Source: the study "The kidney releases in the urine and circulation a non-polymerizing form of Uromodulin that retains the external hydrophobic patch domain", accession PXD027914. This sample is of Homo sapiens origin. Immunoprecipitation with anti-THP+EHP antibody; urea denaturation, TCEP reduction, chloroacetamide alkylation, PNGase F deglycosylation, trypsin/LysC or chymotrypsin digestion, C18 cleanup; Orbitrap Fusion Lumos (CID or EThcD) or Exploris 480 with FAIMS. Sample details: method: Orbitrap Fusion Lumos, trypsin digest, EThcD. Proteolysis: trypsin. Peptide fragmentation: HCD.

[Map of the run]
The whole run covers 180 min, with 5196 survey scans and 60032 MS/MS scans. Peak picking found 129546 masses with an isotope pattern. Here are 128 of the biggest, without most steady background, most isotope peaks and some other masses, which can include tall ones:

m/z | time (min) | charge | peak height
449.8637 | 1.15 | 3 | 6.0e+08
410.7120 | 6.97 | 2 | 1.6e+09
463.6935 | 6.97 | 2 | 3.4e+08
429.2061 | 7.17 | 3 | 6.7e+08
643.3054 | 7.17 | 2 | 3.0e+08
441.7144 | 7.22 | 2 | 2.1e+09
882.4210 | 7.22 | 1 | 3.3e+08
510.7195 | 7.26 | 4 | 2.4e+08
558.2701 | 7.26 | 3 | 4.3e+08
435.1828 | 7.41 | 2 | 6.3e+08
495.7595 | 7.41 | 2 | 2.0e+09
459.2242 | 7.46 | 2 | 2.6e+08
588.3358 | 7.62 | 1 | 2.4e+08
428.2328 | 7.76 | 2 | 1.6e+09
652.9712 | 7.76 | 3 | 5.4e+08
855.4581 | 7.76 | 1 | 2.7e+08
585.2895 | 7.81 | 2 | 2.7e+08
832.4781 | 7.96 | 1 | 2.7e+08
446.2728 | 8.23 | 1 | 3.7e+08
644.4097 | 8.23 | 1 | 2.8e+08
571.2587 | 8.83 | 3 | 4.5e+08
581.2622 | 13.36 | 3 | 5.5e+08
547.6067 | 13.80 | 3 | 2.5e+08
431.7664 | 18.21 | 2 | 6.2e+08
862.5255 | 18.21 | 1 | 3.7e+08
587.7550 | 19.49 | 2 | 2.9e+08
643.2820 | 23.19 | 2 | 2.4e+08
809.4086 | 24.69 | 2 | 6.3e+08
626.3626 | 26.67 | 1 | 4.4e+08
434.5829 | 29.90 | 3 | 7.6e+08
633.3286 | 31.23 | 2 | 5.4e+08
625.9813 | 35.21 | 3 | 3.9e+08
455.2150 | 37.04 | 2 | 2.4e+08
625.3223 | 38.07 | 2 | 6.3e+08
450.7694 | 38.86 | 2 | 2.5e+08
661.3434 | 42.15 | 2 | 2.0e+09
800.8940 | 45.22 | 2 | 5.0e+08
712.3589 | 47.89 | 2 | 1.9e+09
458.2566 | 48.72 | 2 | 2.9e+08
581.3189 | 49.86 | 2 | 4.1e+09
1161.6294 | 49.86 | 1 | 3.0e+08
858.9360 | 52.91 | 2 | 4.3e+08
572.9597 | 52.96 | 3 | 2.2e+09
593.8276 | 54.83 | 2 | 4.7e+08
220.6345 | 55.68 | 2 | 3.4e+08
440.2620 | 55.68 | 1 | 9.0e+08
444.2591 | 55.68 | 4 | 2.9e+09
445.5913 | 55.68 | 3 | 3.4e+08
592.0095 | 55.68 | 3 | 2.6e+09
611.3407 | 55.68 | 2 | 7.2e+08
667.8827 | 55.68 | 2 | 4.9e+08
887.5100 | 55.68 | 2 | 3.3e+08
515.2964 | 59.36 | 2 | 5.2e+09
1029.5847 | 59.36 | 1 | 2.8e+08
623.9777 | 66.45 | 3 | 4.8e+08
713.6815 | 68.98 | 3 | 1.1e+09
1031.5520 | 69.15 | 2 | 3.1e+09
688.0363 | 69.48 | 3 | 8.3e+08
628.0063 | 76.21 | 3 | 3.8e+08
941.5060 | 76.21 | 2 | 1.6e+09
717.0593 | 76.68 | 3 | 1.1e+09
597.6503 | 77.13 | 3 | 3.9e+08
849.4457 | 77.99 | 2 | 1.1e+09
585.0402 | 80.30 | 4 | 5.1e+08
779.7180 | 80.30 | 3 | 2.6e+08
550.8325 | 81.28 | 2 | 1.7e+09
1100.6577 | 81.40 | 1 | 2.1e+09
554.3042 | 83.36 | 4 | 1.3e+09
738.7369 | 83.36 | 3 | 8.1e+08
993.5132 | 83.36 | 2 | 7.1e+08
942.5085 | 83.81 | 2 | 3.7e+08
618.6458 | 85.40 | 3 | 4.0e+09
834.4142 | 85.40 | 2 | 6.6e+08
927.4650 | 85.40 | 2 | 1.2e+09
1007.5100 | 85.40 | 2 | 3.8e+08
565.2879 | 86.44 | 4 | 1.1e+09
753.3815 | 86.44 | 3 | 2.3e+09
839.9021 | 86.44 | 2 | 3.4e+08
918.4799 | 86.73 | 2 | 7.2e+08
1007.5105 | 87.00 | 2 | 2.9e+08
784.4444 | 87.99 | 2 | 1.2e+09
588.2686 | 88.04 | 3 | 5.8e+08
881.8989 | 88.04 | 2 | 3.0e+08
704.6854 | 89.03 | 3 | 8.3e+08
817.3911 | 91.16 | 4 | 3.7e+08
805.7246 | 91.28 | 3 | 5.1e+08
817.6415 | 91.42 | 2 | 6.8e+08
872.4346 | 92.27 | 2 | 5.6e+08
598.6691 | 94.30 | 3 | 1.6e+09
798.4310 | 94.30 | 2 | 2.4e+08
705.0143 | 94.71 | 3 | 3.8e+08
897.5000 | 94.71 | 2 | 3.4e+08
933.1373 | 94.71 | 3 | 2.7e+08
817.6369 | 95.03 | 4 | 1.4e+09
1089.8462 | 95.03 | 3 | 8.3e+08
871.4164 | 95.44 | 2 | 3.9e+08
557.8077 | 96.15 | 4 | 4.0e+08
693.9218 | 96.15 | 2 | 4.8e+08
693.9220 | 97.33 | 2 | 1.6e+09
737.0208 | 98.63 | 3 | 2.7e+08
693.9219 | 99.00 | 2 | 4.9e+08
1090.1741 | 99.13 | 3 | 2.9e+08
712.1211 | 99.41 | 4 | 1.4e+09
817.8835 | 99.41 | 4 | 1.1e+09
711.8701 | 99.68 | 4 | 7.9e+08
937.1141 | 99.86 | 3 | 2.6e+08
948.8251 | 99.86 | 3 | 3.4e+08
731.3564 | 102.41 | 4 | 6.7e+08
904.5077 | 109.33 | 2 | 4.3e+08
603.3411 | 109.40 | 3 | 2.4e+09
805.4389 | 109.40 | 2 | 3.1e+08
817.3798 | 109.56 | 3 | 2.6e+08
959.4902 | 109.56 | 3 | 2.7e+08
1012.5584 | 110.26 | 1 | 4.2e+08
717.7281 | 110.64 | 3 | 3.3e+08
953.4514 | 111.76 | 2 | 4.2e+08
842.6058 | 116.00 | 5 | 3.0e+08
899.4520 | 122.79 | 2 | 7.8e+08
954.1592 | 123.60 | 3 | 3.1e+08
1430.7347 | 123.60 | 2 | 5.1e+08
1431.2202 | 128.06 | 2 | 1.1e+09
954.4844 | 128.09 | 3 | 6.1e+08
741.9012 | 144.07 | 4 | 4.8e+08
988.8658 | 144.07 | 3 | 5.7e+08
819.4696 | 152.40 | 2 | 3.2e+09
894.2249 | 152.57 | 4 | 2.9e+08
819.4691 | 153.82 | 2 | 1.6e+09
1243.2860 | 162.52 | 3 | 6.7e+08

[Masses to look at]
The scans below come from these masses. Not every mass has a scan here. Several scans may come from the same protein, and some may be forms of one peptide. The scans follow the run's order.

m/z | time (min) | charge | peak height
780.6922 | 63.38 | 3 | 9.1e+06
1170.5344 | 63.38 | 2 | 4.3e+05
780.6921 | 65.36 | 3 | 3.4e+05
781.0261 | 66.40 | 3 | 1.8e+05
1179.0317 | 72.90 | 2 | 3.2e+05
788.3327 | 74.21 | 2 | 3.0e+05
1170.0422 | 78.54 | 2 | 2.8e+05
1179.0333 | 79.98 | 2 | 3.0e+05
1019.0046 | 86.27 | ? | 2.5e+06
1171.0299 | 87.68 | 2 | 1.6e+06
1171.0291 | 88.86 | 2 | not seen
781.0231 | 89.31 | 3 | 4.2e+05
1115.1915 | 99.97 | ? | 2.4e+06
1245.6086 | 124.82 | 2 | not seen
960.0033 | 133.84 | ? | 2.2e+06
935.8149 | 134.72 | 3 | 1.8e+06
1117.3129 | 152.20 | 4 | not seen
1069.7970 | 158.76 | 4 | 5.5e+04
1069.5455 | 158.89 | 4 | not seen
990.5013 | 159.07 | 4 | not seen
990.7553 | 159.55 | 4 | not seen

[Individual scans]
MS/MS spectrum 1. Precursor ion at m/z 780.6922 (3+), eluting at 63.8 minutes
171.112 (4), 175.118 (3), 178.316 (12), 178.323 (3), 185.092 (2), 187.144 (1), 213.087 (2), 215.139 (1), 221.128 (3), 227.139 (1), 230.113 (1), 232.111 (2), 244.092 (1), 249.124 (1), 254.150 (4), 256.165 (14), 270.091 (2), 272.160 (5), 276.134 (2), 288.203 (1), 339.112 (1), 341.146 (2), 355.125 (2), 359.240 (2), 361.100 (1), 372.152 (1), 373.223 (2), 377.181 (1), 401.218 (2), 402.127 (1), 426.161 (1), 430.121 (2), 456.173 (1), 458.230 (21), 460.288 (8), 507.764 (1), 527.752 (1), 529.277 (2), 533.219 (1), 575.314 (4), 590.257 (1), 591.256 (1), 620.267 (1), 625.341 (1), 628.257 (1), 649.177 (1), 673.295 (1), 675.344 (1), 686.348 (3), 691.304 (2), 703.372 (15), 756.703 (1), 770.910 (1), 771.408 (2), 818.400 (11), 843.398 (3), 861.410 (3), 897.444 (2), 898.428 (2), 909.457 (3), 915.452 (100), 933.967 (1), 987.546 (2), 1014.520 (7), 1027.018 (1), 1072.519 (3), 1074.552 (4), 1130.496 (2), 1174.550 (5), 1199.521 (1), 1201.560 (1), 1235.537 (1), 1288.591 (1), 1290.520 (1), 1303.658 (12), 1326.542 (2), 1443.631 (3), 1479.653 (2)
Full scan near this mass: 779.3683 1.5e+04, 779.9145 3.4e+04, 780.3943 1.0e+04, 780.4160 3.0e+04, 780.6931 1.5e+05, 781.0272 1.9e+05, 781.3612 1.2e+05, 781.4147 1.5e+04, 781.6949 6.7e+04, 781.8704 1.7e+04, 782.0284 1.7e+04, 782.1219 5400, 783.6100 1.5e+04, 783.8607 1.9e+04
Best candidate: GLTFQQN[Deamidated]ASSMC[Carbamidomethyl]VPDQDTAIR [highly likely]
What each peak is: b2 = 171.11 | y1 = 175.12 | internal PD-CO = 185.09 | internal LT-CO = 187.14 | internal PD = 213.09 | internal LT = 215.14 | internal TF-CO = 221.13 | internal QN[Deamidated] = 244.09 | internal TF = 249.12 | b3-H2O = 254.15 | b3 = 272.16 | internal FQ = 276.13 | y2 = 288.20 | internal PDQ = 341.15 | y3 = 359.24 | internal QQN[Deamidated] = 372.15 | internal TFQ = 377.18 | b4-H2O = 401.22 | internal PDQD = 456.17 | y8^2 = 458.23 | y4 = 460.29 | y9^2 = 507.76 | b5-H2O = 529.28 | y5 = 575.31 | internal PDQDTA = 628.26 | b6 = 675.34 | y6-NH3 = 686.35 | y6 = 703.37 | y7 = 818.40 | b8-H2O = 843.40 | b8 = 861.41 | y8-H2O = 897.44 | y8-NH3 = 898.43 | y8 = 915.45 | y9 = 1014.52 | y10 = 1174.55 | b12 = 1326.54 | y13 = 1479.65

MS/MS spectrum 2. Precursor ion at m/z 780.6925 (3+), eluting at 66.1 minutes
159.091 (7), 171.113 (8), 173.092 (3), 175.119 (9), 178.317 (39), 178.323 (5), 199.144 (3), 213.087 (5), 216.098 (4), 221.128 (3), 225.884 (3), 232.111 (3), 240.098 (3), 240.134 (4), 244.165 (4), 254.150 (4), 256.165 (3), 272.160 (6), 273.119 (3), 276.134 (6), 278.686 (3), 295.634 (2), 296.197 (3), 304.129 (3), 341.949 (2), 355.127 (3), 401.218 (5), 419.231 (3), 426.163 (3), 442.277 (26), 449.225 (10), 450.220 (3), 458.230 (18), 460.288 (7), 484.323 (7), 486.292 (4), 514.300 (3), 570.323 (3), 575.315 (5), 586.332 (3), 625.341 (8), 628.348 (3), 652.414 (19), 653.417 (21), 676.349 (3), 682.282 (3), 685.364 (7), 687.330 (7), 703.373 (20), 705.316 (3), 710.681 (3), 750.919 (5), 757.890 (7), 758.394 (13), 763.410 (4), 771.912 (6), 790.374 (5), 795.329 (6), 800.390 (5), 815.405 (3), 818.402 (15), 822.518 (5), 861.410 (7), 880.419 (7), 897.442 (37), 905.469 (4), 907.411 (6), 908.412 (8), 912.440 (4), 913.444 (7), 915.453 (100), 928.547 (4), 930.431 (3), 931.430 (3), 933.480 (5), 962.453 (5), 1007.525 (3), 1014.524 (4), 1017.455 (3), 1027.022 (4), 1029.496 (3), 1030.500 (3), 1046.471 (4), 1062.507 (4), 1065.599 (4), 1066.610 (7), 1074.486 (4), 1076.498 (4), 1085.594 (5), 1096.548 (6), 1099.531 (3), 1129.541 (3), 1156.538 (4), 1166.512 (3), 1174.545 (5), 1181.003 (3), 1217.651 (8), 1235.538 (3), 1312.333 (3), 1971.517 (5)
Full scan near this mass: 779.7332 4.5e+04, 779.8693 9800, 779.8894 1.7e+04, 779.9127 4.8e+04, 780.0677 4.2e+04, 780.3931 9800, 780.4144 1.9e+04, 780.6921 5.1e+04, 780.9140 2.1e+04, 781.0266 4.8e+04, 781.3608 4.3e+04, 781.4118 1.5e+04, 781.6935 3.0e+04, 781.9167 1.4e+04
Same precursor as scan 1, but 2 min later. Recurring here: scan 1's y4, y5, y6, y7, y8, y8^2, y9 and y10.
Best candidate: GLTFQQN[Deamidated]ASSMC[Carbamidomethyl]VPDQDTAIR [more likely than not]; GLTFQQ[Deamidated]NASSMC[Carbamidomethyl]VPDQDTAIR [less likely]; GLTFQ[Deamidated]QNASSMC[Carbamidomethyl]VPDQDTAIR [less likely]
What each peak is (best match): b2 = 171.11 | internal TA = 173.09 | y1 = 175.12 | internal PD = 213.09 | a3 = 244.17 | b3-H2O = 254.15 | b3 = 272.16 | internal FQ = 276.13 | b4-H2O = 401.22 | b4 = 419.23 | y4-H2O = 442.28 | y8-H2O^2 = 449.23 | y8^2 = 458.23 | y4 = 460.29 | y5 = 575.32 | y6-H2O = 685.36 | y6 = 703.37 | b7 = 790.37 | y7-H2O = 800.39 | y7 = 818.40 | b8 = 861.41 | y8-H2O = 897.44 | y8 = 915.45 | b9-H2O = 930.43 | y9 = 1014.52 | b10-H2O = 1017.46 | y10-H2O = 1156.54 | b11 = 1166.51 | y10 = 1174.55

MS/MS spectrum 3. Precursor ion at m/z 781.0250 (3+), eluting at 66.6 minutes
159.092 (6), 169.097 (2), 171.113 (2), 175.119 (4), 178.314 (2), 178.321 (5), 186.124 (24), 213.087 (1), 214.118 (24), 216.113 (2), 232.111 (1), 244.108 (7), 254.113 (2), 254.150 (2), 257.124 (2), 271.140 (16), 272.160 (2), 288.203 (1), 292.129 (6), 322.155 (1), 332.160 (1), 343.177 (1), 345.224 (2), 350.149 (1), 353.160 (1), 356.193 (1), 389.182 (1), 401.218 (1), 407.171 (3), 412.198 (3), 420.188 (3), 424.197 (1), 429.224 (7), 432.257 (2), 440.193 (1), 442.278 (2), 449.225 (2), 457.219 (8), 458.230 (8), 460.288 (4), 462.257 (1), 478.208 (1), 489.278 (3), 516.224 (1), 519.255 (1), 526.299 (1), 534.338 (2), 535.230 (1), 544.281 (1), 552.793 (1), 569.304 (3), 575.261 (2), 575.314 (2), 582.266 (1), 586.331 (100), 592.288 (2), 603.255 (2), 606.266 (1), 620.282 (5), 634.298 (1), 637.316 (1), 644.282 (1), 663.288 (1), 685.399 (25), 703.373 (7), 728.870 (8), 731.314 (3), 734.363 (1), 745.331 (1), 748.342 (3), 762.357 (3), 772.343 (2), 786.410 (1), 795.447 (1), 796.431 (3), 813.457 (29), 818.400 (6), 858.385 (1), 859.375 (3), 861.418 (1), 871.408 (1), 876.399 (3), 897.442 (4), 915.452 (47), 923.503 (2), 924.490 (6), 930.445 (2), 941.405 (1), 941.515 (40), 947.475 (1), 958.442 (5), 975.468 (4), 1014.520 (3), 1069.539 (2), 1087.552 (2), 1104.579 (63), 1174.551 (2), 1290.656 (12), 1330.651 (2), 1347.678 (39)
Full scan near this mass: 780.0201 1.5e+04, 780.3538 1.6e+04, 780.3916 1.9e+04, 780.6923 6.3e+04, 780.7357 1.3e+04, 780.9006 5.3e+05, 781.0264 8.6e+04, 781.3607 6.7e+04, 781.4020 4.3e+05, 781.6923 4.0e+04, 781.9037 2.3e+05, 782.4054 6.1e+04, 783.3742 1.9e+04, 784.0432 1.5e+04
Best candidate: GLTFQQ[Deamidated]NASSMC[Carbamidomethyl]VPDQDTAIR selected as M+1 [about even]; GLTFQ[Deamidated]QNASSMC[Carbamidomethyl]VPDQDTAIR selected as M+1 [about even]
What each peak is (best match): b2 = 171.11 | y1 = 175.12 | b3-H2O = 254.15 | b3 = 272.16 | y2 = 288.20 | b4-H2O = 401.22 | y4-H2O = 442.28 | y8-H2O^2 = 449.23 | y8^2 = 458.23 | y4 = 460.29 | y5 = 575.31 | y6 = 703.37 | y7 = 818.40 | y8-H2O = 897.44 | y8 = 915.45 | y9 = 1014.52 | y10 = 1174.55

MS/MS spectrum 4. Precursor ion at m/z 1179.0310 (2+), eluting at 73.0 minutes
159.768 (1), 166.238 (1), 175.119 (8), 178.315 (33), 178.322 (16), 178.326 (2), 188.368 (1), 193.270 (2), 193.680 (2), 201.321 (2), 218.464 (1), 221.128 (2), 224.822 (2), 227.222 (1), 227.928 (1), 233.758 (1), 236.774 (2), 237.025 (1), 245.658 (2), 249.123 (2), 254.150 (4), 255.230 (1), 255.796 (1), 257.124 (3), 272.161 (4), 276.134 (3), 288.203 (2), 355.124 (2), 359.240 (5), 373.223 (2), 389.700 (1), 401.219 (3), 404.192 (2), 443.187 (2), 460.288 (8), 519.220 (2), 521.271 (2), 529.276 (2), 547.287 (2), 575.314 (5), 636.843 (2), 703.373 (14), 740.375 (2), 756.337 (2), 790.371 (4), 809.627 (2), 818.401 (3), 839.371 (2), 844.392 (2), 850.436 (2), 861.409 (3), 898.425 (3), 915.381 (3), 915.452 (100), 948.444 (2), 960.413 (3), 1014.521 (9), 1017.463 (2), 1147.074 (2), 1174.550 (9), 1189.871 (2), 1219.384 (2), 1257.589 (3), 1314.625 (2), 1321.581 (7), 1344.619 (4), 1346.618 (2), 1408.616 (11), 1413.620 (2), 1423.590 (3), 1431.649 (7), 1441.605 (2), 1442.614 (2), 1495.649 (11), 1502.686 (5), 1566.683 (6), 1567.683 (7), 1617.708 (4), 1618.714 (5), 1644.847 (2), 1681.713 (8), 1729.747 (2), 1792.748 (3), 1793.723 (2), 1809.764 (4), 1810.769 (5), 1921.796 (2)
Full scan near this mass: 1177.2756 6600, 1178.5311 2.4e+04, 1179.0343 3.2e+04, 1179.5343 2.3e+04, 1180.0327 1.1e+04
Best candidate: GLTFQQN[Deamidated]ASSM[Oxidation]C[Carbamidomethyl]VPDQDTAIR selected as M+1 [highly likely]
What each peak is: y1 = 175.12 | internal TF-CO = 221.13 | internal TF = 249.12 | b3-H2O = 254.15 | internal QQ = 257.12 | b3 = 272.16 | internal FQ = 276.13 | y2 = 288.20 | y3 = 359.24 | b4-H2O = 401.22 | internal FQQ = 404.19 | internal QQN[Deamidated]A = 443.19 | y4 = 460.29 | internal FQQN[Deamidated] = 519.22 | b5-H2O = 529.28 | b5 = 547.29 | y5 = 575.31 | y6 = 703.37 | b7 = 790.37 | y7 = 818.40 | b8 = 861.41 | y8-NH3 = 898.43 | y8 = 915.45 | b9 = 948.44 | y17-H2O^2 = 960.41 | y9 = 1014.52 | b10-H2O = 1017.46 | y10 = 1174.55 | y11-CH4SO = 1257.59 | y11 = 1321.58 | y12-CH4SO = 1344.62 | y12 = 1408.62 | a13 = 1413.62 | b13-H2O = 1423.59 | y13-CH4SO = 1431.65 | b13 = 1441.61 | b13 isotope = 1442.61 | y13 = 1495.65 | y14-CH4SO = 1502.69 | y14 = 1566.68 | y14 isotope = 1567.68 | y15-CH4SO = 1617.71 | y15-CH4SO isotope = 1618.71 | y15 = 1681.71 | y16-NH3 = 1792.75 | y16 = 1809.76 | y16 isotope = 1810.77

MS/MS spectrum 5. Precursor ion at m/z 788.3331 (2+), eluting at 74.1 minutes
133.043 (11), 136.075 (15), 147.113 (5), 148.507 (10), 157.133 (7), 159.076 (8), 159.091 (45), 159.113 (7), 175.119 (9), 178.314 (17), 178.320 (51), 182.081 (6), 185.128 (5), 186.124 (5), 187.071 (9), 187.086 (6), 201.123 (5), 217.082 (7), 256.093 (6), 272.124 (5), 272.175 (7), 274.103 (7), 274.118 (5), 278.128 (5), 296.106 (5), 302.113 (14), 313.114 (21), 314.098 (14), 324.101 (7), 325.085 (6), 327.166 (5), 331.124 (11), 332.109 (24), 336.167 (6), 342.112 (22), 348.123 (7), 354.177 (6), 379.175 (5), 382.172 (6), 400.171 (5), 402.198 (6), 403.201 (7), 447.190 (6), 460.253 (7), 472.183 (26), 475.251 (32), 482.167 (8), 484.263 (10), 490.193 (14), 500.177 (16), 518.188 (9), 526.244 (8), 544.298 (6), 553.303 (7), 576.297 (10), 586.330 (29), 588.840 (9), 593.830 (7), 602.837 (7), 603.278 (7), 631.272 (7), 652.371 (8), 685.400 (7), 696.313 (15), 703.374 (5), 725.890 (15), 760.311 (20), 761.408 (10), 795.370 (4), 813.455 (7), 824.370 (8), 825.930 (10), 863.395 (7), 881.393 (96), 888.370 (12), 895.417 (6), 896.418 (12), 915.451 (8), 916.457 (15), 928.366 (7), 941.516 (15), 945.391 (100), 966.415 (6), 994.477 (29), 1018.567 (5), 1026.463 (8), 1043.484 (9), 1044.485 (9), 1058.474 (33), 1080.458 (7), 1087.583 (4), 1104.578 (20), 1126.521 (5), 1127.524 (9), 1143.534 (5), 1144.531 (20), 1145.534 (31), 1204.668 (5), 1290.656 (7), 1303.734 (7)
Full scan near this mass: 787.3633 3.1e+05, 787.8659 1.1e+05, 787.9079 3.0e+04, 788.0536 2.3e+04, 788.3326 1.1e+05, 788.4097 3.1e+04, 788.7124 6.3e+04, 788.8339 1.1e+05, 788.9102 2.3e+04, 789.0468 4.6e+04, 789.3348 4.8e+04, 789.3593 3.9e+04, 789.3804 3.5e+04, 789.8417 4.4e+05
Best candidate: ESDWLGQSM[Oxidation]FTCR [almost certain]
What each peak is: imm. W = 159.09 | y1 = 175.12 | b2 = 217.08 | y2 = 278.13 | b3-H2O = 314.10 | b3 = 332.11 | y3 = 379.18 | a4 = 490.19 | b4-H2O = 500.18 | b4 = 518.19 | y4 = 526.24 | a5 = 603.28 | b5 = 631.27 | y6-CH4SO = 696.31 | y6 = 760.31 | y7-CH4SO = 824.37 | y8-CH4SO = 881.39 | y7 = 888.37 | y8-NH3 = 928.37 | y8 = 945.39 | y9-CH4SO = 994.48 | y9 = 1058.47

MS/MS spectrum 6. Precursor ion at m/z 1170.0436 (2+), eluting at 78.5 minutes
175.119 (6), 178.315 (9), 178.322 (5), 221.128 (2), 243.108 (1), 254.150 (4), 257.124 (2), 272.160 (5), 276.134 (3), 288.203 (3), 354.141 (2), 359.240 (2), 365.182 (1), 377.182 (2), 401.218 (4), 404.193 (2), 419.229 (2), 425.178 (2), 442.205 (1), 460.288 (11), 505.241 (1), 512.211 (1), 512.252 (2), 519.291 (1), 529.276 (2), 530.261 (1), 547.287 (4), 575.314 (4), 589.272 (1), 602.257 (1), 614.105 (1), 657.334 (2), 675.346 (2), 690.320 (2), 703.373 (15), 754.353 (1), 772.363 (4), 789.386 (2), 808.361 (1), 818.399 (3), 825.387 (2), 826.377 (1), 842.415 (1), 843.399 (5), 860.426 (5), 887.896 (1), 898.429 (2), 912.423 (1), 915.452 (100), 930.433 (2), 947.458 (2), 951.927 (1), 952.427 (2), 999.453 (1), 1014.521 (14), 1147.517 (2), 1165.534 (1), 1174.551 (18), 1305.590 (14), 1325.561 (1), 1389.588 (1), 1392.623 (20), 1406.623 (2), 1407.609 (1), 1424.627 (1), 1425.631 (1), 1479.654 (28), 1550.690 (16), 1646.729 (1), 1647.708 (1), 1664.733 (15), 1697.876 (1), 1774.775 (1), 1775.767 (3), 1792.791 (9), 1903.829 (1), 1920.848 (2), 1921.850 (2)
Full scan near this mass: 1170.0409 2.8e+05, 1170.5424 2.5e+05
Relative to scan 1, this peptide measures about 0.98 Da lighter. Recurring here: that scan's y4, y5, y6, y7, y8, y9, y10 and y13. Shifted by that mass: scan 1's b8 to 860.43, b12 to 1325.56.
Best candidate: GLTFQQNASSMC[Carbamidomethyl]VPDQDTAIR [almost certain]
What each peak is: y1 = 175.12 | internal QN = 243.11 | b3-H2O = 254.15 | internal QQ = 257.12 | b3 = 272.16 | internal FQ = 276.13 | y2 = 288.20 | y3 = 359.24 | internal TFQ = 377.18 | b4-H2O = 401.22 | internal FQQ = 404.19 | b4 = 419.23 | internal QQNA = 442.21 | y4 = 460.29 | internal TFQQ = 505.24 | a5 = 519.29 | b5-H2O = 529.28 | b5-NH3 = 530.26 | b5 = 547.29 | y5 = 575.31 | b6-H2O = 657.33 | b6 = 675.35 | y6 = 703.37 | b7-NH3 = 772.36 | b7 = 789.39 | y7 = 818.40 | b8-H2O = 842.42 | b8-NH3 = 843.40 | b8 = 860.43 | y16-H2O^2 = 887.90 | y8-NH3 = 898.43 | y8 = 915.45 | b9-NH3 = 930.43 | b9 = 947.46 | y17-H2O^2 = 951.93 | y17-H2O^2 isotope = 952.43 | y9 = 1014.52 | b11-H2O = 1147.52 | b11 = 1165.53 | y10 = 1174.55 | y11 = 1305.59 | b12 = 1325.56 | y12 = 1392.62 | b13-H2O = 1406.62 | b13-NH3 = 1407.61 | b13 = 1424.63 | b13 isotope = 1425.63 | y13 = 1479.65 | y14 = 1550.69 | y15-H2O = 1646.73 | y15-NH3 = 1647.71 | y15 = 1664.73 | y16-H2O = 1774.78 | y16-NH3 = 1775.77 | y16 = 1792.79 | y17-NH3 = 1903.83 | y17 = 1920.85 | y17 isotope = 1921.85

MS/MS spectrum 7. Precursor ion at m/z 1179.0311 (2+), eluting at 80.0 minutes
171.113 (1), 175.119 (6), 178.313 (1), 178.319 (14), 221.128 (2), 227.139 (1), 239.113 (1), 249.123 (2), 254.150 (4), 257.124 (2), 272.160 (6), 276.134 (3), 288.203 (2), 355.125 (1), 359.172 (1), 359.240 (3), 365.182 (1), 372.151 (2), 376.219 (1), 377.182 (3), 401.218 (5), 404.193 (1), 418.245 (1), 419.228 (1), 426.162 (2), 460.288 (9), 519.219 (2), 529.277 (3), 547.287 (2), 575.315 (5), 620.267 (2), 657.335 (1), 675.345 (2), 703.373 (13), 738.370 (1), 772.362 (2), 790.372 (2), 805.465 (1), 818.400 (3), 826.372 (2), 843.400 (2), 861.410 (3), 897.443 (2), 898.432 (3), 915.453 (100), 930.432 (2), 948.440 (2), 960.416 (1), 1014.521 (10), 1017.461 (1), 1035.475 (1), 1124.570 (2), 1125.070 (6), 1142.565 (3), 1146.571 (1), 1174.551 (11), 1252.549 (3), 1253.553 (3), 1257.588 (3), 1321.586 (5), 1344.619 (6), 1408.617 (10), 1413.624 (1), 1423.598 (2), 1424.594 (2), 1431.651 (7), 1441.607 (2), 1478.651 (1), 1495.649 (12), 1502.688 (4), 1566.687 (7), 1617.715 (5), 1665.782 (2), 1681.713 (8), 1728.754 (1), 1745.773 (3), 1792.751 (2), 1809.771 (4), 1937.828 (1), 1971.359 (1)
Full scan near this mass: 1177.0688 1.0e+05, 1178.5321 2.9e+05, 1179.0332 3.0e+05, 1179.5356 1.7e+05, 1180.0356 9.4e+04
Best candidate: GLTFQQN[Deamidated]ASSM[Oxidation]C[Carbamidomethyl]VPDQDTAIR selected as M+1 [highly likely]
What each peak is: b2 = 171.11 | y1 = 175.12 | internal TF-CO = 221.13 | internal TF = 249.12 | b3-H2O = 254.15 | internal QQ = 257.12 | b3 = 272.16 | internal FQ = 276.13 | y2 = 288.20 | internal TFQ-H2O = 359.17 | y3 = 359.24 | internal QQN[Deamidated] = 372.15 | internal TFQ = 377.18 | b4-H2O = 401.22 | internal FQQ = 404.19 | b4 = 419.23 | y4 = 460.29 | internal FQQN[Deamidated] = 519.22 | b5-H2O = 529.28 | b5 = 547.29 | y5 = 575.32 | b6-H2O = 657.34 | b6 = 675.35 | y6 = 703.37 | b7-H2O = 772.36 | b7 = 790.37 | y7 = 818.40 | b8-H2O = 843.40 | b8 = 861.41 | y8-H2O = 897.44 | y8-NH3 = 898.43 | y8 = 915.45 | b9-H2O = 930.43 | b9 = 948.44 | y17-H2O^2 = 960.42 | y9 = 1014.52 | b10-H2O = 1017.46 | b10 = 1035.48 | y10 = 1174.55 | y11-CH4SO = 1257.59 | y11 = 1321.59 | y12-CH4SO = 1344.62 | y12 = 1408.62 | b13-H2O = 1423.60 | b13-H2O isotope = 1424.59 | y13-CH4SO = 1431.65 | b13 = 1441.61 | y13 = 1495.65 | y14-CH4SO = 1502.69 | y14 = 1566.69 | y15-CH4SO = 1617.72 | y15 = 1681.71 | y16-CH4SO = 1745.77 | y16-NH3 = 1792.75 | y16 = 1809.77 | y17 = 1937.83

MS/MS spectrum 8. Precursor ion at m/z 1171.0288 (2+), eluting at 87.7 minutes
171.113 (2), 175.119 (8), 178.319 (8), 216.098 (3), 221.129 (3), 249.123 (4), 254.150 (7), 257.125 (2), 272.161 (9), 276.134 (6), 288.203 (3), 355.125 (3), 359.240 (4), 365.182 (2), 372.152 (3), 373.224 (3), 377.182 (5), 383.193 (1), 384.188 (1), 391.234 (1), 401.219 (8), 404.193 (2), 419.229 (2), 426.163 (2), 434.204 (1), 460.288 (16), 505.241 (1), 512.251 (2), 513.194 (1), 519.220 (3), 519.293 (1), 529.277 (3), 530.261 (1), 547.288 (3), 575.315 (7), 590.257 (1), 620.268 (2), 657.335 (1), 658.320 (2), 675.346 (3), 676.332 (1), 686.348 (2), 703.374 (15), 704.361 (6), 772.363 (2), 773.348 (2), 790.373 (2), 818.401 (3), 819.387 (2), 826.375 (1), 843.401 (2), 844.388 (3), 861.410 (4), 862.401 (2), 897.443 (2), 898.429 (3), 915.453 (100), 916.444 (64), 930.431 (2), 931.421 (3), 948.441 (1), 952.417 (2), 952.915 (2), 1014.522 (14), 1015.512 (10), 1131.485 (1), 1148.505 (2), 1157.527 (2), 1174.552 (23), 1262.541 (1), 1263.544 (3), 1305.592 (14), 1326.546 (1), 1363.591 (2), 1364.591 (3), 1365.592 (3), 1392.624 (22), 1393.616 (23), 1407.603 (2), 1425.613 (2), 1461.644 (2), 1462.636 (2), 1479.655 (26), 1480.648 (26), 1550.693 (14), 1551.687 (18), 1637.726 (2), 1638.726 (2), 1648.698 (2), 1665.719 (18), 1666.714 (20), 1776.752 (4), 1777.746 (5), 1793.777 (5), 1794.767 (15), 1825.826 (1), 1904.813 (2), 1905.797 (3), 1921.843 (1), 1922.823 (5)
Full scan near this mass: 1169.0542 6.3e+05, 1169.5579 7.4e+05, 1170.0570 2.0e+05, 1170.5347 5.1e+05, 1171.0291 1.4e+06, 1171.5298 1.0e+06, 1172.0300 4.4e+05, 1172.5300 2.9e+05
Best candidate: GLTFQQN[Deamidated]ASSMC[Carbamidomethyl]VPDQDTAIR selected as M+1 [highly likely]
What each peak is: b2 = 171.11 | y1 = 175.12 | internal TF-CO = 221.13 | internal TF = 249.12 | b3-H2O = 254.15 | internal QQ = 257.13 | b3 = 272.16 | internal FQ = 276.13 | y2 = 288.20 | y3 = 359.24 | internal QQN[Deamidated] = 372.15 | internal TFQ = 377.18 | a4 = 391.23 | b4-H2O = 401.22 | internal FQQ = 404.19 | b4 = 419.23 | y4 = 460.29 | internal TFQQ = 505.24 | internal FQQN[Deamidated] = 519.22 | a5 = 519.29 | b5-H2O = 529.28 | b5-NH3 = 530.26 | b5 = 547.29 | y5 = 575.32 | b6-H2O = 657.34 | b6-NH3 = 658.32 | b6 = 675.35 | y6-NH3 = 686.35 | y6 = 703.37 | b7-H2O = 772.36 | b7-NH3 = 773.35 | b7 = 790.37 | y7 = 818.40 | b8-H2O = 843.40 | b8-NH3 = 844.39 | b8 = 861.41 | y8-H2O = 897.44 | y8-NH3 = 898.43 | y8 = 915.45 | b9-H2O = 930.43 | b9-NH3 = 931.42 | b9 = 948.44 | y17-H2O^2 = 952.42 | y17-NH3^2 = 952.92 | y9 = 1014.52 | b11-H2O = 1148.51 | y10-NH3 = 1157.53 | y10 = 1174.55 | y11 = 1305.59 | b12 = 1326.55 | y12 = 1392.62 | y12 isotope = 1393.62 | b13-H2O = 1407.60 | b13 = 1425.61 | y13-H2O = 1461.64 | y13-NH3 = 1462.64 | y13 = 1479.66 | y13 isotope = 1480.65 | y14 = 1550.69 | y14 isotope = 1551.69 | y15-NH3 = 1648.70 | y15 = 1665.72 | y15 isotope = 1666.71 | y16-NH3 = 1776.75 | y16-NH3 isotope = 1777.75 | y16 = 1793.78 | y16 isotope = 1794.77 | y17-NH3 = 1904.81 | y17 = 1921.84

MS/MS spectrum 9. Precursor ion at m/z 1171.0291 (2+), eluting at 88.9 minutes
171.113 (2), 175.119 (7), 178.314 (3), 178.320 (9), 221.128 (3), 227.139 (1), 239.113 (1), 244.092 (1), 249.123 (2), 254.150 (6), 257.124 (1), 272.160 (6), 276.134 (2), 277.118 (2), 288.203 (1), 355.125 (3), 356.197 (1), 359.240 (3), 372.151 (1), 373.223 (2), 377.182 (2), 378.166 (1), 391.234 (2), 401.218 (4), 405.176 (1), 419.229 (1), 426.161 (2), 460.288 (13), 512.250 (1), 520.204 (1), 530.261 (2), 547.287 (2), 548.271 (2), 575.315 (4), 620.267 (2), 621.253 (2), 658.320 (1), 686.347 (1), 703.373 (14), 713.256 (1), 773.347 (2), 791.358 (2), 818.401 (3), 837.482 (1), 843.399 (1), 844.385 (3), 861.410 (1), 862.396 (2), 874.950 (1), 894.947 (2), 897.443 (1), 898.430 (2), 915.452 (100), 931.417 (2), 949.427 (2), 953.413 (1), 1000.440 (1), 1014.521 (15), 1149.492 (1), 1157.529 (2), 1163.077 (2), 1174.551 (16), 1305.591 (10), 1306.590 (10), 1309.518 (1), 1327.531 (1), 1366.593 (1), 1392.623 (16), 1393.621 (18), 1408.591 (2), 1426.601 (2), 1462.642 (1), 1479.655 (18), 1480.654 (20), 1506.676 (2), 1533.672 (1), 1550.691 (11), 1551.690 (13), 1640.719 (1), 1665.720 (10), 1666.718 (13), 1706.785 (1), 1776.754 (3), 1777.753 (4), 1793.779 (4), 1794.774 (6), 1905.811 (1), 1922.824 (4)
Compared with scan 1, this peptide measures about 0.99 Da heavier. The peaks in common include that scan's y4, y5, y6, y7, y8, y9, y10 and y13. Shifted by that mass: scan 1's b8 to 862.40, b12 to 1327.53.
Best candidate: GLTFQQ[Deamidated]N[Deamidated]ASSMC[Carbamidomethyl]VPDQDTAIR [more likely than not]; GLTFQ[Deamidated]QN[Deamidated]ASSMC[Carbamidomethyl]VPDQDTAIR [less likely]
What each peak is (best match): b2 = 171.11 | y1 = 175.12 | internal TF-CO = 221.13 | internal DQ = 244.09 | internal TF = 249.12 | b3-H2O = 254.15 | b3 = 272.16 | internal FQ = 276.13 | y2 = 288.20 | y3 = 359.24 | internal TFQ = 377.18 | a4 = 391.23 | b4-H2O = 401.22 | internal FQQ[Deamidated] = 405.18 | b4 = 419.23 | y4 = 460.29 | internal FQQ[Deamidated]N[Deamidated] = 520.20 | b5-NH3 = 530.26 | b5 = 547.29 | y5 = 575.32 | b6-H2O = 658.32 | y6-NH3 = 686.35 | y6 = 703.37 | b7-H2O = 773.35 | b7 = 791.36 | y7 = 818.40 | b8-H2O = 844.39 | b8 = 862.40 | y8-H2O = 897.44 | y8-NH3 = 898.43 | y8 = 915.45 | b9-H2O = 931.42 | b9 = 949.43 | y9 = 1014.52 | b11-H2O = 1149.49 | y10-NH3 = 1157.53 | y10 = 1174.55 | y11 = 1305.59 | y11 isotope = 1306.59 | b12-H2O = 1309.52 | b12 = 1327.53 | y12 = 1392.62 | y12 isotope = 1393.62 | b13-H2O = 1408.59 | b13 = 1426.60 | y13-NH3 = 1462.64 | y13 = 1479.66 | y13 isotope = 1480.65 | y14-NH3 = 1533.67 | y14 = 1550.69 | y14 isotope = 1551.69 | y15 = 1665.72 | y15 isotope = 1666.72 | y16-H2O = 1776.75 | y16-H2O isotope = 1777.75 | y16 = 1794.77 | y17-NH3 = 1905.81 | y17 = 1922.82

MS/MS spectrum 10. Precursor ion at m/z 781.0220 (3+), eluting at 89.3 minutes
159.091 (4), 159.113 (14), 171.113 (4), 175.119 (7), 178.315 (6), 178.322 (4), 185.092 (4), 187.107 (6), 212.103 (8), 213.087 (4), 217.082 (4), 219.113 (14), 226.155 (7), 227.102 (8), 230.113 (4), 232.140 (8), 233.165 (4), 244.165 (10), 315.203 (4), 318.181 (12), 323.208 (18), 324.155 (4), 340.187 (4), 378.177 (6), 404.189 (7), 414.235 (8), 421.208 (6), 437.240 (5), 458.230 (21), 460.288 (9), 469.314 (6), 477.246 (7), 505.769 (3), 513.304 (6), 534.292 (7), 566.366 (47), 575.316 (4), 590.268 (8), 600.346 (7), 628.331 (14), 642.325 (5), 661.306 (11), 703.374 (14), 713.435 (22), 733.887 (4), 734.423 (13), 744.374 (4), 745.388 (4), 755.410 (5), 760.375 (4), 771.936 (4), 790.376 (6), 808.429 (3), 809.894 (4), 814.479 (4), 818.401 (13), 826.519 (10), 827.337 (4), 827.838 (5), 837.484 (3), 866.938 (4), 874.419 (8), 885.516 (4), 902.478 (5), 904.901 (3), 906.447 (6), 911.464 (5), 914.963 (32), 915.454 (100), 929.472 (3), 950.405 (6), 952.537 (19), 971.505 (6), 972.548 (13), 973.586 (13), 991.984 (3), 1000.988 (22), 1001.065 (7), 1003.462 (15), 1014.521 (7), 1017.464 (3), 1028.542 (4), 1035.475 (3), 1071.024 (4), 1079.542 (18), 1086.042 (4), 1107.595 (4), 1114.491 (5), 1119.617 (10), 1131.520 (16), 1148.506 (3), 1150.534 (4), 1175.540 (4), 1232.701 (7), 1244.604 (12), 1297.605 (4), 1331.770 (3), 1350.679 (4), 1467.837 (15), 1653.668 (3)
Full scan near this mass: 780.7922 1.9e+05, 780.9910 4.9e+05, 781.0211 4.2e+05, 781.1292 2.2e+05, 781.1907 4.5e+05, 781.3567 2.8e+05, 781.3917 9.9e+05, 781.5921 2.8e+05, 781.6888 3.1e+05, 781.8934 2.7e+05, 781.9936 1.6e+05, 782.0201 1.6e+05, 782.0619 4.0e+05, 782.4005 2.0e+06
Best candidate: GLTFQQ[Deamidated]NASSMC[Carbamidomethyl]VPDQDTAIR selected as M+1 [about even]; GLTFQ[Deamidated]QNASSMC[Carbamidomethyl]VPDQDTAIR selected as M+1 [about even]
What each peak is (best match): b2 = 171.11 | y1 = 175.12 | a3 = 244.17 | y8^2 = 458.23 | y4 = 460.29 | y5 = 575.32 | y6 = 703.37 | b7 = 790.38 | y7 = 818.40 | y8 = 915.45 | y9 = 1014.52 | b10-H2O = 1017.46 | b10 = 1035.48 | b11-H2O = 1148.51

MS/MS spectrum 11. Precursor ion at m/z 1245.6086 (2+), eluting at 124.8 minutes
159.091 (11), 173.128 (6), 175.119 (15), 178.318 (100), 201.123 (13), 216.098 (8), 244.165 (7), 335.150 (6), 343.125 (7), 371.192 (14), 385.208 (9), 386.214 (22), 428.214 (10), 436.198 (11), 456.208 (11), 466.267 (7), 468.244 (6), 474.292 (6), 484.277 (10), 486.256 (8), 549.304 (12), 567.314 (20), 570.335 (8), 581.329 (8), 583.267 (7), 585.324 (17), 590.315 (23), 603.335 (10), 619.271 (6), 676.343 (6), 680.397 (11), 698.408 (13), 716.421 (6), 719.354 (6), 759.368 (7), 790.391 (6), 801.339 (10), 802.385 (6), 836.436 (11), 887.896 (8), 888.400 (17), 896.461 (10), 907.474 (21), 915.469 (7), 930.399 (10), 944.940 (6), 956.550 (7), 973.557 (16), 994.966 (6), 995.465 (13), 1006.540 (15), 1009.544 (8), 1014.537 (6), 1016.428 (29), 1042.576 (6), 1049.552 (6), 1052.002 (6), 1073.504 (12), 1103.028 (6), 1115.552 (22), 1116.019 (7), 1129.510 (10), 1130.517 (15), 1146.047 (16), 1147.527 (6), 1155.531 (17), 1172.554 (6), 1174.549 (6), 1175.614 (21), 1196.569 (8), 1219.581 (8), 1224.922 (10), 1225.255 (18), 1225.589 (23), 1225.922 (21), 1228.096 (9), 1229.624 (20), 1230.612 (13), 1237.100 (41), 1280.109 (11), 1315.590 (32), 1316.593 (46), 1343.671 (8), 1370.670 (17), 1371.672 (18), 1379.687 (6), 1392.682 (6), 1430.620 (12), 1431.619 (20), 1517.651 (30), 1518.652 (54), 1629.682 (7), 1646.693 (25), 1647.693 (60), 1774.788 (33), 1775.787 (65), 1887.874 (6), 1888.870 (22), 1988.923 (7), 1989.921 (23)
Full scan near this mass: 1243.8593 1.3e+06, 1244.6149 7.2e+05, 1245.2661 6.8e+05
Best candidate: VTSTLTIKESDWLGQSM[Oxidation]FTC[Propionamide]R [more likely than not]
What each peak is: imm. W = 159.09 | a2 = 173.13 | y1 = 175.12 | b2 = 201.12 | b4-H2O = 371.19 | b5-H2O = 484.28 | b6-H2O = 585.32 | b6 = 603.34 | b7-H2O = 698.41 | b7 = 716.42 | y14^2 = 887.90 | b9 = 973.56 | y16^2 = 994.97 | y16^2 isotope = 995.47 | y8 = 1016.43 | b10-H2O = 1042.58 | y9 = 1129.51 | b11 = 1175.61 | precursor-NH3^2 = 1237.10 | y10 = 1315.59 | y10 isotope = 1316.59 | y11 = 1430.62 | y11 isotope = 1431.62 | y12 = 1517.65 | y12 isotope = 1518.65 | y13 = 1646.69 | y14 = 1774.79 | y14 isotope = 1775.79 | y15 = 1887.87 | y16 = 1988.92

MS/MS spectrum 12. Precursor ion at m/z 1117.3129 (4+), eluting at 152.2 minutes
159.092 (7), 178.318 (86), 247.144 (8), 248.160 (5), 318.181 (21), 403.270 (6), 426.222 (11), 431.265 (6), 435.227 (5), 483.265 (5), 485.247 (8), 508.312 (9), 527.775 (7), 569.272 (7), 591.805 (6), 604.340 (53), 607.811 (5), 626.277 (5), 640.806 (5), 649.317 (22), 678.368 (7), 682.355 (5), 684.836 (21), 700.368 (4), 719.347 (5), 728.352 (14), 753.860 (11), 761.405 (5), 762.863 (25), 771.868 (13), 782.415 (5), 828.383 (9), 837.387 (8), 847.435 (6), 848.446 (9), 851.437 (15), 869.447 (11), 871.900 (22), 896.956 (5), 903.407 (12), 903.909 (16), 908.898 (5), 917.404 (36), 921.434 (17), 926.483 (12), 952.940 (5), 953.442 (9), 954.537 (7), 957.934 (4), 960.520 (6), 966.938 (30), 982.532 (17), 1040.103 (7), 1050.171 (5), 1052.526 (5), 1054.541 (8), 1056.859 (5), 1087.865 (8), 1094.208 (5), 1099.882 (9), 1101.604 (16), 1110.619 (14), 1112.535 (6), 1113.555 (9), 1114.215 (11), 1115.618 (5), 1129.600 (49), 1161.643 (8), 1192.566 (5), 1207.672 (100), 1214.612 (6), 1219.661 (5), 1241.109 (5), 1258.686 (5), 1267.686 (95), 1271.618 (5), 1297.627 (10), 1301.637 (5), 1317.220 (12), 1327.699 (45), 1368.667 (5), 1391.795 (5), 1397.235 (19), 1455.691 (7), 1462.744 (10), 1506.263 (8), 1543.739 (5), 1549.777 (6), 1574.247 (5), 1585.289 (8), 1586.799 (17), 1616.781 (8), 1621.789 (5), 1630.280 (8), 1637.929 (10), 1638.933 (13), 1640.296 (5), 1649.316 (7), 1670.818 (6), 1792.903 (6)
Best candidate: VDHRGLTFQQN[Deamidated]ASSMC[Carbamidomethyl]VPDQDTAIRVFAIPPSFASIFLTK [highly likely]
What each peak is: internal VF = 247.14 | y2 = 248.16 | internal VFA = 318.18 | internal VFAI = 431.27 | y4 = 508.31 | b9^2 = 527.78 | b10^2 = 591.81 | y11^2 = 604.34 | b11-NH3^2 = 640.81 | b11^2 = 649.32 | b6 = 678.37 | b12^2 = 684.84 | b13-H2O^2 = 719.35 | b13^2 = 728.35 | b7-H2O = 761.41 | b14-H2O^2 = 762.86 | b14^2 = 771.87 | b15-H2O^2 = 828.38 | b15^2 = 837.39 | b16-NH3^2 = 908.90 | b16^2 = 917.40 | b8 = 926.48 | b17-H2O^2 = 957.93 | b17^2 = 966.94 | y19^2 = 1040.10 | b9 = 1054.54 | y10 = 1110.62 | y21^2 = 1161.64 | y11 = 1207.67 | y23-H2O^2 = 1258.69 | y23^2 = 1267.69 | b11 = 1297.63 | y24^2 = 1317.22 | b12 = 1368.67 | y13 = 1391.80 | y25^2 = 1397.24 | b13 = 1455.69 | y26^2 = 1462.74 | y27^2 = 1506.26 | y28^2 = 1549.78 | b29^2 = 1630.28 | y15 = 1637.93 | y15 isotope = 1638.93

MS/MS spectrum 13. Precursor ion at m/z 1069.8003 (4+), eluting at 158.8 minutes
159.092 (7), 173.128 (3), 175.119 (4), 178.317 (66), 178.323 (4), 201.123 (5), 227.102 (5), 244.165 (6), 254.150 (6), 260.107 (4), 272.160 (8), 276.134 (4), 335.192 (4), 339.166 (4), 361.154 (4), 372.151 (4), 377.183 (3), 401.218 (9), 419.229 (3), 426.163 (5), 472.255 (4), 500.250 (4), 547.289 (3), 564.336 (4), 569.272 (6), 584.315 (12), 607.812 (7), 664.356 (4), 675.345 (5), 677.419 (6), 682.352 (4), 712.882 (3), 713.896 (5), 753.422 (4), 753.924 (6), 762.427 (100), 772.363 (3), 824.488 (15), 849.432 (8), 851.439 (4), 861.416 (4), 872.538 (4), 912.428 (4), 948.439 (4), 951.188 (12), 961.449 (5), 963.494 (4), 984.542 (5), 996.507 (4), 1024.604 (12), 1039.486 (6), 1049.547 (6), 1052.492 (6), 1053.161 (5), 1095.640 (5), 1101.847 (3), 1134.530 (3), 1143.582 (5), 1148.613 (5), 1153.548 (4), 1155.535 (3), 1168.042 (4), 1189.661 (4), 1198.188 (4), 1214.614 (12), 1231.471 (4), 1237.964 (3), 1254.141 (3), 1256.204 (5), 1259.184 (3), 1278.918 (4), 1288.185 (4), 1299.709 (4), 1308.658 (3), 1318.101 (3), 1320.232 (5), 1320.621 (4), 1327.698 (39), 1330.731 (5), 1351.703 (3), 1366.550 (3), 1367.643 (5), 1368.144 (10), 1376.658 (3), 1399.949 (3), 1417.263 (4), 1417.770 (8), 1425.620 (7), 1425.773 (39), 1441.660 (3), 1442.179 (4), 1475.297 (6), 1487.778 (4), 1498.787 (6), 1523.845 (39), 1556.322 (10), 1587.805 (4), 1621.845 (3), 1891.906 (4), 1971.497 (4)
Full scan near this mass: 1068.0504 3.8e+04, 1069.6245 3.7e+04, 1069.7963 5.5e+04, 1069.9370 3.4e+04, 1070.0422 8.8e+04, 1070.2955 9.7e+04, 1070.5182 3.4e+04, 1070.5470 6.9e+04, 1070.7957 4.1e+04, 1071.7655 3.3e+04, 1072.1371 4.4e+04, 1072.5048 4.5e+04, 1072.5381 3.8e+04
Best candidate: GLTFQQN[Deamidated]ASSMC[Carbamidomethyl]VPDQDTAIRVFAIPPSFASIFLTKSTK selected as M+1 [about even]; GLTFQQNASSMC[Carbamidomethyl]VPDQDTAIRVFAIPPSFASIFLTKSTK selected as M+2 [less likely]
What each peak is (best match): internal SI-CO = 173.13 | internal SI = 201.12 | a3 = 244.17 | b3-H2O = 254.15 | internal C[Carbamidomethyl]V = 260.11 | b3 = 272.16 | internal FQ = 276.13 | y3 = 335.19 | internal QQN[Deamidated] = 372.15 | internal TFQ = 377.18 | b4-H2O = 401.22 | b4 = 419.23 | internal PPSFA = 500.25 | b5 = 547.29 | y5 = 564.34 | b6 = 675.35 | y6 = 677.42 | y13^2 = 713.90 | y14-H2O^2 = 753.42 | y14-H2O^2 isotope = 753.92 | y14^2 = 762.43 | b7-H2O = 772.36 | y7 = 824.49 | b8 = 861.42 | b9 = 948.44 | y9 = 1024.60 | y10 = 1095.64 | y22^2 = 1198.19 | b25-H2O^2 = 1367.64 | b25-NH3^2 = 1368.14 | b25^2 = 1376.66 | y26-NH3^2 = 1417.26 | y26-NH3^2 isotope = 1417.77 | b13 = 1425.62 | y26^2 = 1425.77 | y27^2 = 1475.30 | y14 = 1523.85

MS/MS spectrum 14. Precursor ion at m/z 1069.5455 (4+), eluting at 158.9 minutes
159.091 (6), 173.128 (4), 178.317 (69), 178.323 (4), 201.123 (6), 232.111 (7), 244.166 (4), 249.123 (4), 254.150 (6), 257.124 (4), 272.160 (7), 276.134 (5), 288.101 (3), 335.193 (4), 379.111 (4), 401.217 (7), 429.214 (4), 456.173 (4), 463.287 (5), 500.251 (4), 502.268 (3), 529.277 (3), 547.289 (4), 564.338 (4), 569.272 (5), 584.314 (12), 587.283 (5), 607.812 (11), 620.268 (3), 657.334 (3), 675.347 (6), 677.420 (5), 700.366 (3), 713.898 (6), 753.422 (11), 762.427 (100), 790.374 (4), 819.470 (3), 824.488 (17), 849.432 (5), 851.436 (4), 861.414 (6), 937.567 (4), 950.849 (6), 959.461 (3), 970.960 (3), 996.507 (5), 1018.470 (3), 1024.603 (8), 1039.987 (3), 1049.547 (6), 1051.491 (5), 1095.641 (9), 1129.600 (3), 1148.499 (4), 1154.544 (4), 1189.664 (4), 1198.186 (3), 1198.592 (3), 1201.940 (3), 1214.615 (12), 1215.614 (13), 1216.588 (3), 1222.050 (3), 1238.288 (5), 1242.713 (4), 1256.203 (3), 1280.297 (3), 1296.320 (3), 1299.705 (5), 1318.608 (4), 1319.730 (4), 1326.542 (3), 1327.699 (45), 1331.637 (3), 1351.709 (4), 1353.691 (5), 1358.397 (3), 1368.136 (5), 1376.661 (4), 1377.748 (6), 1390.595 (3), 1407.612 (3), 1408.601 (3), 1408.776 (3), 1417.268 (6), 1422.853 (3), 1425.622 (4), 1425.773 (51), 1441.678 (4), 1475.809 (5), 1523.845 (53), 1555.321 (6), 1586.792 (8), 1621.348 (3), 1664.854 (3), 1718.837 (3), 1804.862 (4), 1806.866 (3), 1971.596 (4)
Relative to scan 1, this peptide measures about 1935.10 Da heavier. The peaks in common include that scan's b3, b6, b8 and b12. Moved by the same mass, divided by the ion's charge: scan 1's y8^2 to 1425.77 (y26^2 here).
Best candidate: GLTFQQN[Deamidated]ASSMC[Carbamidomethyl]VPDQDTAIRVFAIPPSFASIFLTKSTK [almost certain]
What each peak is: internal SI-CO = 173.13 | internal SI = 201.12 | a3 = 244.17 | internal TF = 249.12 | b3-H2O = 254.15 | internal QQ = 257.12 | b3 = 272.16 | internal FQ = 276.13 | y3 = 335.19 | internal SMC[Carbamidomethyl] = 379.11 | b4-H2O = 401.22 | internal PPSF = 429.21 | internal PDQD = 456.17 | y4 = 463.29 | internal PPSFA = 500.25 | b5-H2O = 529.28 | b5 = 547.29 | y5 = 564.34 | internal PPSFAS = 587.28 | b6-H2O = 657.33 | b6 = 675.35 | y6 = 677.42 | y13^2 = 713.90 | y14-H2O^2 = 753.42 | y14^2 = 762.43 | b7 = 790.37 | y7 = 824.49 | b8 = 861.41 | y8 = 937.57 | y26^3 = 950.85 | y9 = 1024.60 | y10 = 1095.64 | b11-H2O = 1148.50 | y22^2 = 1198.19 | y11 = 1242.71 | y24^2 = 1319.73 | b12 = 1326.54 | b25-NH3^2 = 1368.14 | b25^2 = 1376.66 | b13-H2O = 1407.61 | b13-NH3 = 1408.60 | y13-H2O = 1408.78 | y26-NH3^2 = 1417.27 | b13 = 1425.62 | y26^2 = 1425.77 | y14 = 1523.85 | y28^2 = 1555.32

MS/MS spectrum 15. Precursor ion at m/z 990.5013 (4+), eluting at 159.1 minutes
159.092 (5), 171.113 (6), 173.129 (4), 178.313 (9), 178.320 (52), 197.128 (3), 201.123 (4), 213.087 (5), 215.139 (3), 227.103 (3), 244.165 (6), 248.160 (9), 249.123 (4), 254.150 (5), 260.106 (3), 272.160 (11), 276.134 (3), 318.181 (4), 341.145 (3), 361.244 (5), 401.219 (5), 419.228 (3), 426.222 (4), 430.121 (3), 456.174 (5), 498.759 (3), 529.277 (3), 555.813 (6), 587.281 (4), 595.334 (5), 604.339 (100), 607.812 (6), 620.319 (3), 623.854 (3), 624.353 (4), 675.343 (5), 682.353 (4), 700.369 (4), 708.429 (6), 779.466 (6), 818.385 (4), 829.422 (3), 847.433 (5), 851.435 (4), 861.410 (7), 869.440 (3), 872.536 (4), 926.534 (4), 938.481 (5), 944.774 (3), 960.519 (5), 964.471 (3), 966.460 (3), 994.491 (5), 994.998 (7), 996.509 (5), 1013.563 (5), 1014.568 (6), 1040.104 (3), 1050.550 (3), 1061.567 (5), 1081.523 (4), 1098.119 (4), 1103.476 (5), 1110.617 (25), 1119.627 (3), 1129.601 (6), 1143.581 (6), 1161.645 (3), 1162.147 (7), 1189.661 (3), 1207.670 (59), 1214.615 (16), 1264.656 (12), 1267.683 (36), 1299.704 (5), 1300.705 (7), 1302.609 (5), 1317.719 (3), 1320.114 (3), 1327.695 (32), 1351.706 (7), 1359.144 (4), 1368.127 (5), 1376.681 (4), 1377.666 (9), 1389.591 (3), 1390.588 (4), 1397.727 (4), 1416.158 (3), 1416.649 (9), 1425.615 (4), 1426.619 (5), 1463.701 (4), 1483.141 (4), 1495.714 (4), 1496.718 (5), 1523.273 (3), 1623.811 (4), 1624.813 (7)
Compared with scan 14, this peptide measures about 316.18 Da lighter. Recurring here: scan 14's b3, b6, b8 and b13. Shifted by that mass: that scan's y5 to 248.16 (y2 here), y6 to 361.24 (y3 here), y9 to 708.43 (y6 here), y10 to 779.47 (y7 here), y11 to 926.53 (y8 here).
Best candidate: GLTFQQN[Deamidated]ASSMC[Carbamidomethyl]VPDQDTAIRVFAIPPSFASIFLTK [more likely than not]
What each peak is: b2 = 171.11 | internal SI-CO = 173.13 | internal VP = 197.13 | internal SI = 201.12 | internal PD = 213.09 | internal LT = 215.14 | a3 = 244.17 | y2 = 248.16 | internal TF = 249.12 | b3-H2O = 254.15 | internal C[Carbamidomethyl]V = 260.11 | b3 = 272.16 | internal FQ = 276.13 | internal VFA = 318.18 | internal PDQ = 341.15 | y3 = 361.24 | b4-H2O = 401.22 | b4 = 419.23 | internal PDQD = 456.17 | b5-H2O = 529.28 | y10^2 = 555.81 | internal PPSFAS = 587.28 | y11-H2O^2 = 595.33 | y11^2 = 604.34 | b6 = 675.34 | y6 = 708.43 | y7 = 779.47 | b8 = 861.41 | y8 = 926.53 | y9 = 1013.56 | y9 isotope = 1014.57 | y19^2 = 1040.10 | y10 = 1110.62 | y21^2 = 1161.65 | y21^2 isotope = 1162.15 | y11-H2O = 1189.66 | y11 = 1207.67 | y23^2 = 1267.68 | b24^2 = 1320.11 | b13 = 1425.62 | b13 isotope = 1426.62

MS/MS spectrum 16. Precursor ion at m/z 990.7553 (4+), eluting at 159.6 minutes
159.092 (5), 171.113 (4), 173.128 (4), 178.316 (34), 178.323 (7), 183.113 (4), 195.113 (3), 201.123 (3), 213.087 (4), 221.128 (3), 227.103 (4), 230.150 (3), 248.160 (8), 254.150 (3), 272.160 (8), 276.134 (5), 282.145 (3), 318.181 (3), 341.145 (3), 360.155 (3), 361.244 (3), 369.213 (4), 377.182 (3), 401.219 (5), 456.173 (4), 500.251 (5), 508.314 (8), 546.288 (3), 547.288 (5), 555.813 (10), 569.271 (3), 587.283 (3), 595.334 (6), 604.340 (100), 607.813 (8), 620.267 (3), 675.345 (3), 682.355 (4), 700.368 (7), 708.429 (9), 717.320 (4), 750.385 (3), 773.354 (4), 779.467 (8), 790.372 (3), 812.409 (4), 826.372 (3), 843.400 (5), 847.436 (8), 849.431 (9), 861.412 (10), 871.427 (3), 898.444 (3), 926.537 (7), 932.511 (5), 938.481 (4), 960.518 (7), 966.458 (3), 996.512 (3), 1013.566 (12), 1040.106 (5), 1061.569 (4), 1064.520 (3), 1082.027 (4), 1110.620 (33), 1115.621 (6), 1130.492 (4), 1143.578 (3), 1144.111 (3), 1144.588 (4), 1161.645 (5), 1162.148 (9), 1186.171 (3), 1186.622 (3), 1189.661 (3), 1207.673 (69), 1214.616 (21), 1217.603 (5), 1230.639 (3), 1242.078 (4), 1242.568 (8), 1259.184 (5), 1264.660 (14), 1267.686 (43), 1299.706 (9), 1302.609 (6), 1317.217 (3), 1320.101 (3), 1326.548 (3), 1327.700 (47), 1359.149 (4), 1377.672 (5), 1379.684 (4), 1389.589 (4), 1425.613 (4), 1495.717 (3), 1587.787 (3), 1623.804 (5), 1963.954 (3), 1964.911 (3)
Best candidate: GLTFQQN[Deamidated]ASSMC[Carbamidomethyl]VPDQDTAIRVFAIPPSFASIFLTK selected as M+1 [highly likely]
What each peak is: b2 = 171.11 | internal SI-CO = 173.13 | internal SI-H2O = 183.11 | internal PP = 195.11 | internal SI = 201.12 | internal PD = 213.09 | y2-H2O = 230.15 | y2 = 248.16 | b3-H2O = 254.15 | b3 = 272.16 | internal FQ = 276.13 | internal PPS = 282.15 | internal VFA = 318.18 | internal PDQ = 341.15 | y3 = 361.24 | internal TFQ = 377.18 | b4-H2O = 401.22 | internal PDQD = 456.17 | internal PPSFA = 500.25 | y4 = 508.31 | b5 = 547.29 | y10^2 = 555.81 | internal PPSFAS = 587.28 | y11-H2O^2 = 595.33 | y11^2 = 604.34 | b6 = 675.35 | y6 = 708.43 | b7-NH3 = 773.35 | y7 = 779.47 | b7 = 790.37 | b8-H2O = 843.40 | b8 = 861.41 | y8 = 926.54 | y9 = 1013.57 | y19^2 = 1040.11 | y10 = 1110.62 | y21^2 = 1161.65 | y21^2 isotope = 1162.15 | y11-H2O = 1189.66 | y11 = 1207.67 | y23-NH3^2 = 1259.18 | y23^2 = 1267.69 | y24^2 = 1317.22 | b12 = 1326.55 | b13 = 1425.61

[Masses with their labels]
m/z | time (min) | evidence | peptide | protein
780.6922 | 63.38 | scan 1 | GLTFQQN[Deamidated]ASSMC[Carbamidomethyl]VPDQDTAIR | IGHM (or a close relative)
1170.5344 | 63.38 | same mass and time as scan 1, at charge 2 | GLTFQQN[Deamidated]ASSMC[Carbamidomethyl]VPDQDTAIR | IGHM (or a close relative)
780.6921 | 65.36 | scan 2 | GLTFQQN[Deamidated]ASSMC[Carbamidomethyl]VPDQDTAIR (site uncertain) | IGHM (or a close relative)
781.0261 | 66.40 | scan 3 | GLTFQQ[Deamidated]NASSMC[Carbamidomethyl]VPDQDTAIR selected as M+1 (uncertain) | IGHM (or a close relative)
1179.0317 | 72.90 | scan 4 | GLTFQQN[Deamidated]ASSM[Oxidation]C[Carbamidomethyl]VPDQDTAIR selected as M+1 | IGHM (or a close relative)
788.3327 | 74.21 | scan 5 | ESDWLGQSM[Oxidation]FTCR | IGHM
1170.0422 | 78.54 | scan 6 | GLTFQQNASSMC[Carbamidomethyl]VPDQDTAIR | IGHM (or a close relative)
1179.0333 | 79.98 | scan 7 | GLTFQQN[Deamidated]ASSM[Oxidation]C[Carbamidomethyl]VPDQDTAIR selected as M+1 | IGHM (or a close relative)
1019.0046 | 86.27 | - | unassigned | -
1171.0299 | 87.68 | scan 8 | GLTFQQN[Deamidated]ASSMC[Carbamidomethyl]VPDQDTAIR selected as M+1 | IGHM (or a close relative)
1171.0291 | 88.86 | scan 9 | GLTFQQ[Deamidated]N[Deamidated]ASSMC[Carbamidomethyl]VPDQDTAIR (site uncertain) | IGHM (or a close relative)
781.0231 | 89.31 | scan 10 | GLTFQQ[Deamidated]NASSMC[Carbamidomethyl]VPDQDTAIR selected as M+1 (uncertain) | IGHM (or a close relative)
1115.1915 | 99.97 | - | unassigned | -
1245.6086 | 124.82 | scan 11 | VTSTLTIKESDWLGQSM[Oxidation]FTC[Propionamide]R (uncertain) | IGHM, if the peptide is right
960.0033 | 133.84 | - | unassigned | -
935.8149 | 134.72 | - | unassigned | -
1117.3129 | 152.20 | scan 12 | VDHRGLTFQQN[Deamidated]ASSMC[Carbamidomethyl]VPDQDTAIRVFAIPPSFASIFLTK | IGHM (or a close relative)
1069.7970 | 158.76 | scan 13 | GLTFQQN[Deamidated]ASSMC[Carbamidomethyl]VPDQDTAIRVFAIPPSFASIFLTKSTK selected as M+1 (uncertain) | IGHM (or a close relative)
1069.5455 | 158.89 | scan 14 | GLTFQQN[Deamidated]ASSMC[Carbamidomethyl]VPDQDTAIRVFAIPPSFASIFLTKSTK | IGHM (or a close relative)
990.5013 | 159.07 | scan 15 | GLTFQQN[Deamidated]ASSMC[Carbamidomethyl]VPDQDTAIRVFAIPPSFASIFLTK (uncertain) | IGHM (or a close relative), if the peptide is right
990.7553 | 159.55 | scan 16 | GLTFQQN[Deamidated]ASSMC[Carbamidomethyl]VPDQDTAIRVFAIPPSFASIFLTK selected as M+1 | IGHM (or a close relative)

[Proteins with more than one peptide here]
- Scans 1, 2, 3, 4, 5, 6, 7, 8, 9, 10, 12, 13, 14 and 16: 5 peptides of Immunoglobulin heavy constant mu (IGHM, P01871). These scans cover residues 186-241 of its 474 residues. 4 of the peptides could also come from a close relative. Scans 11 and 15 may belong here too.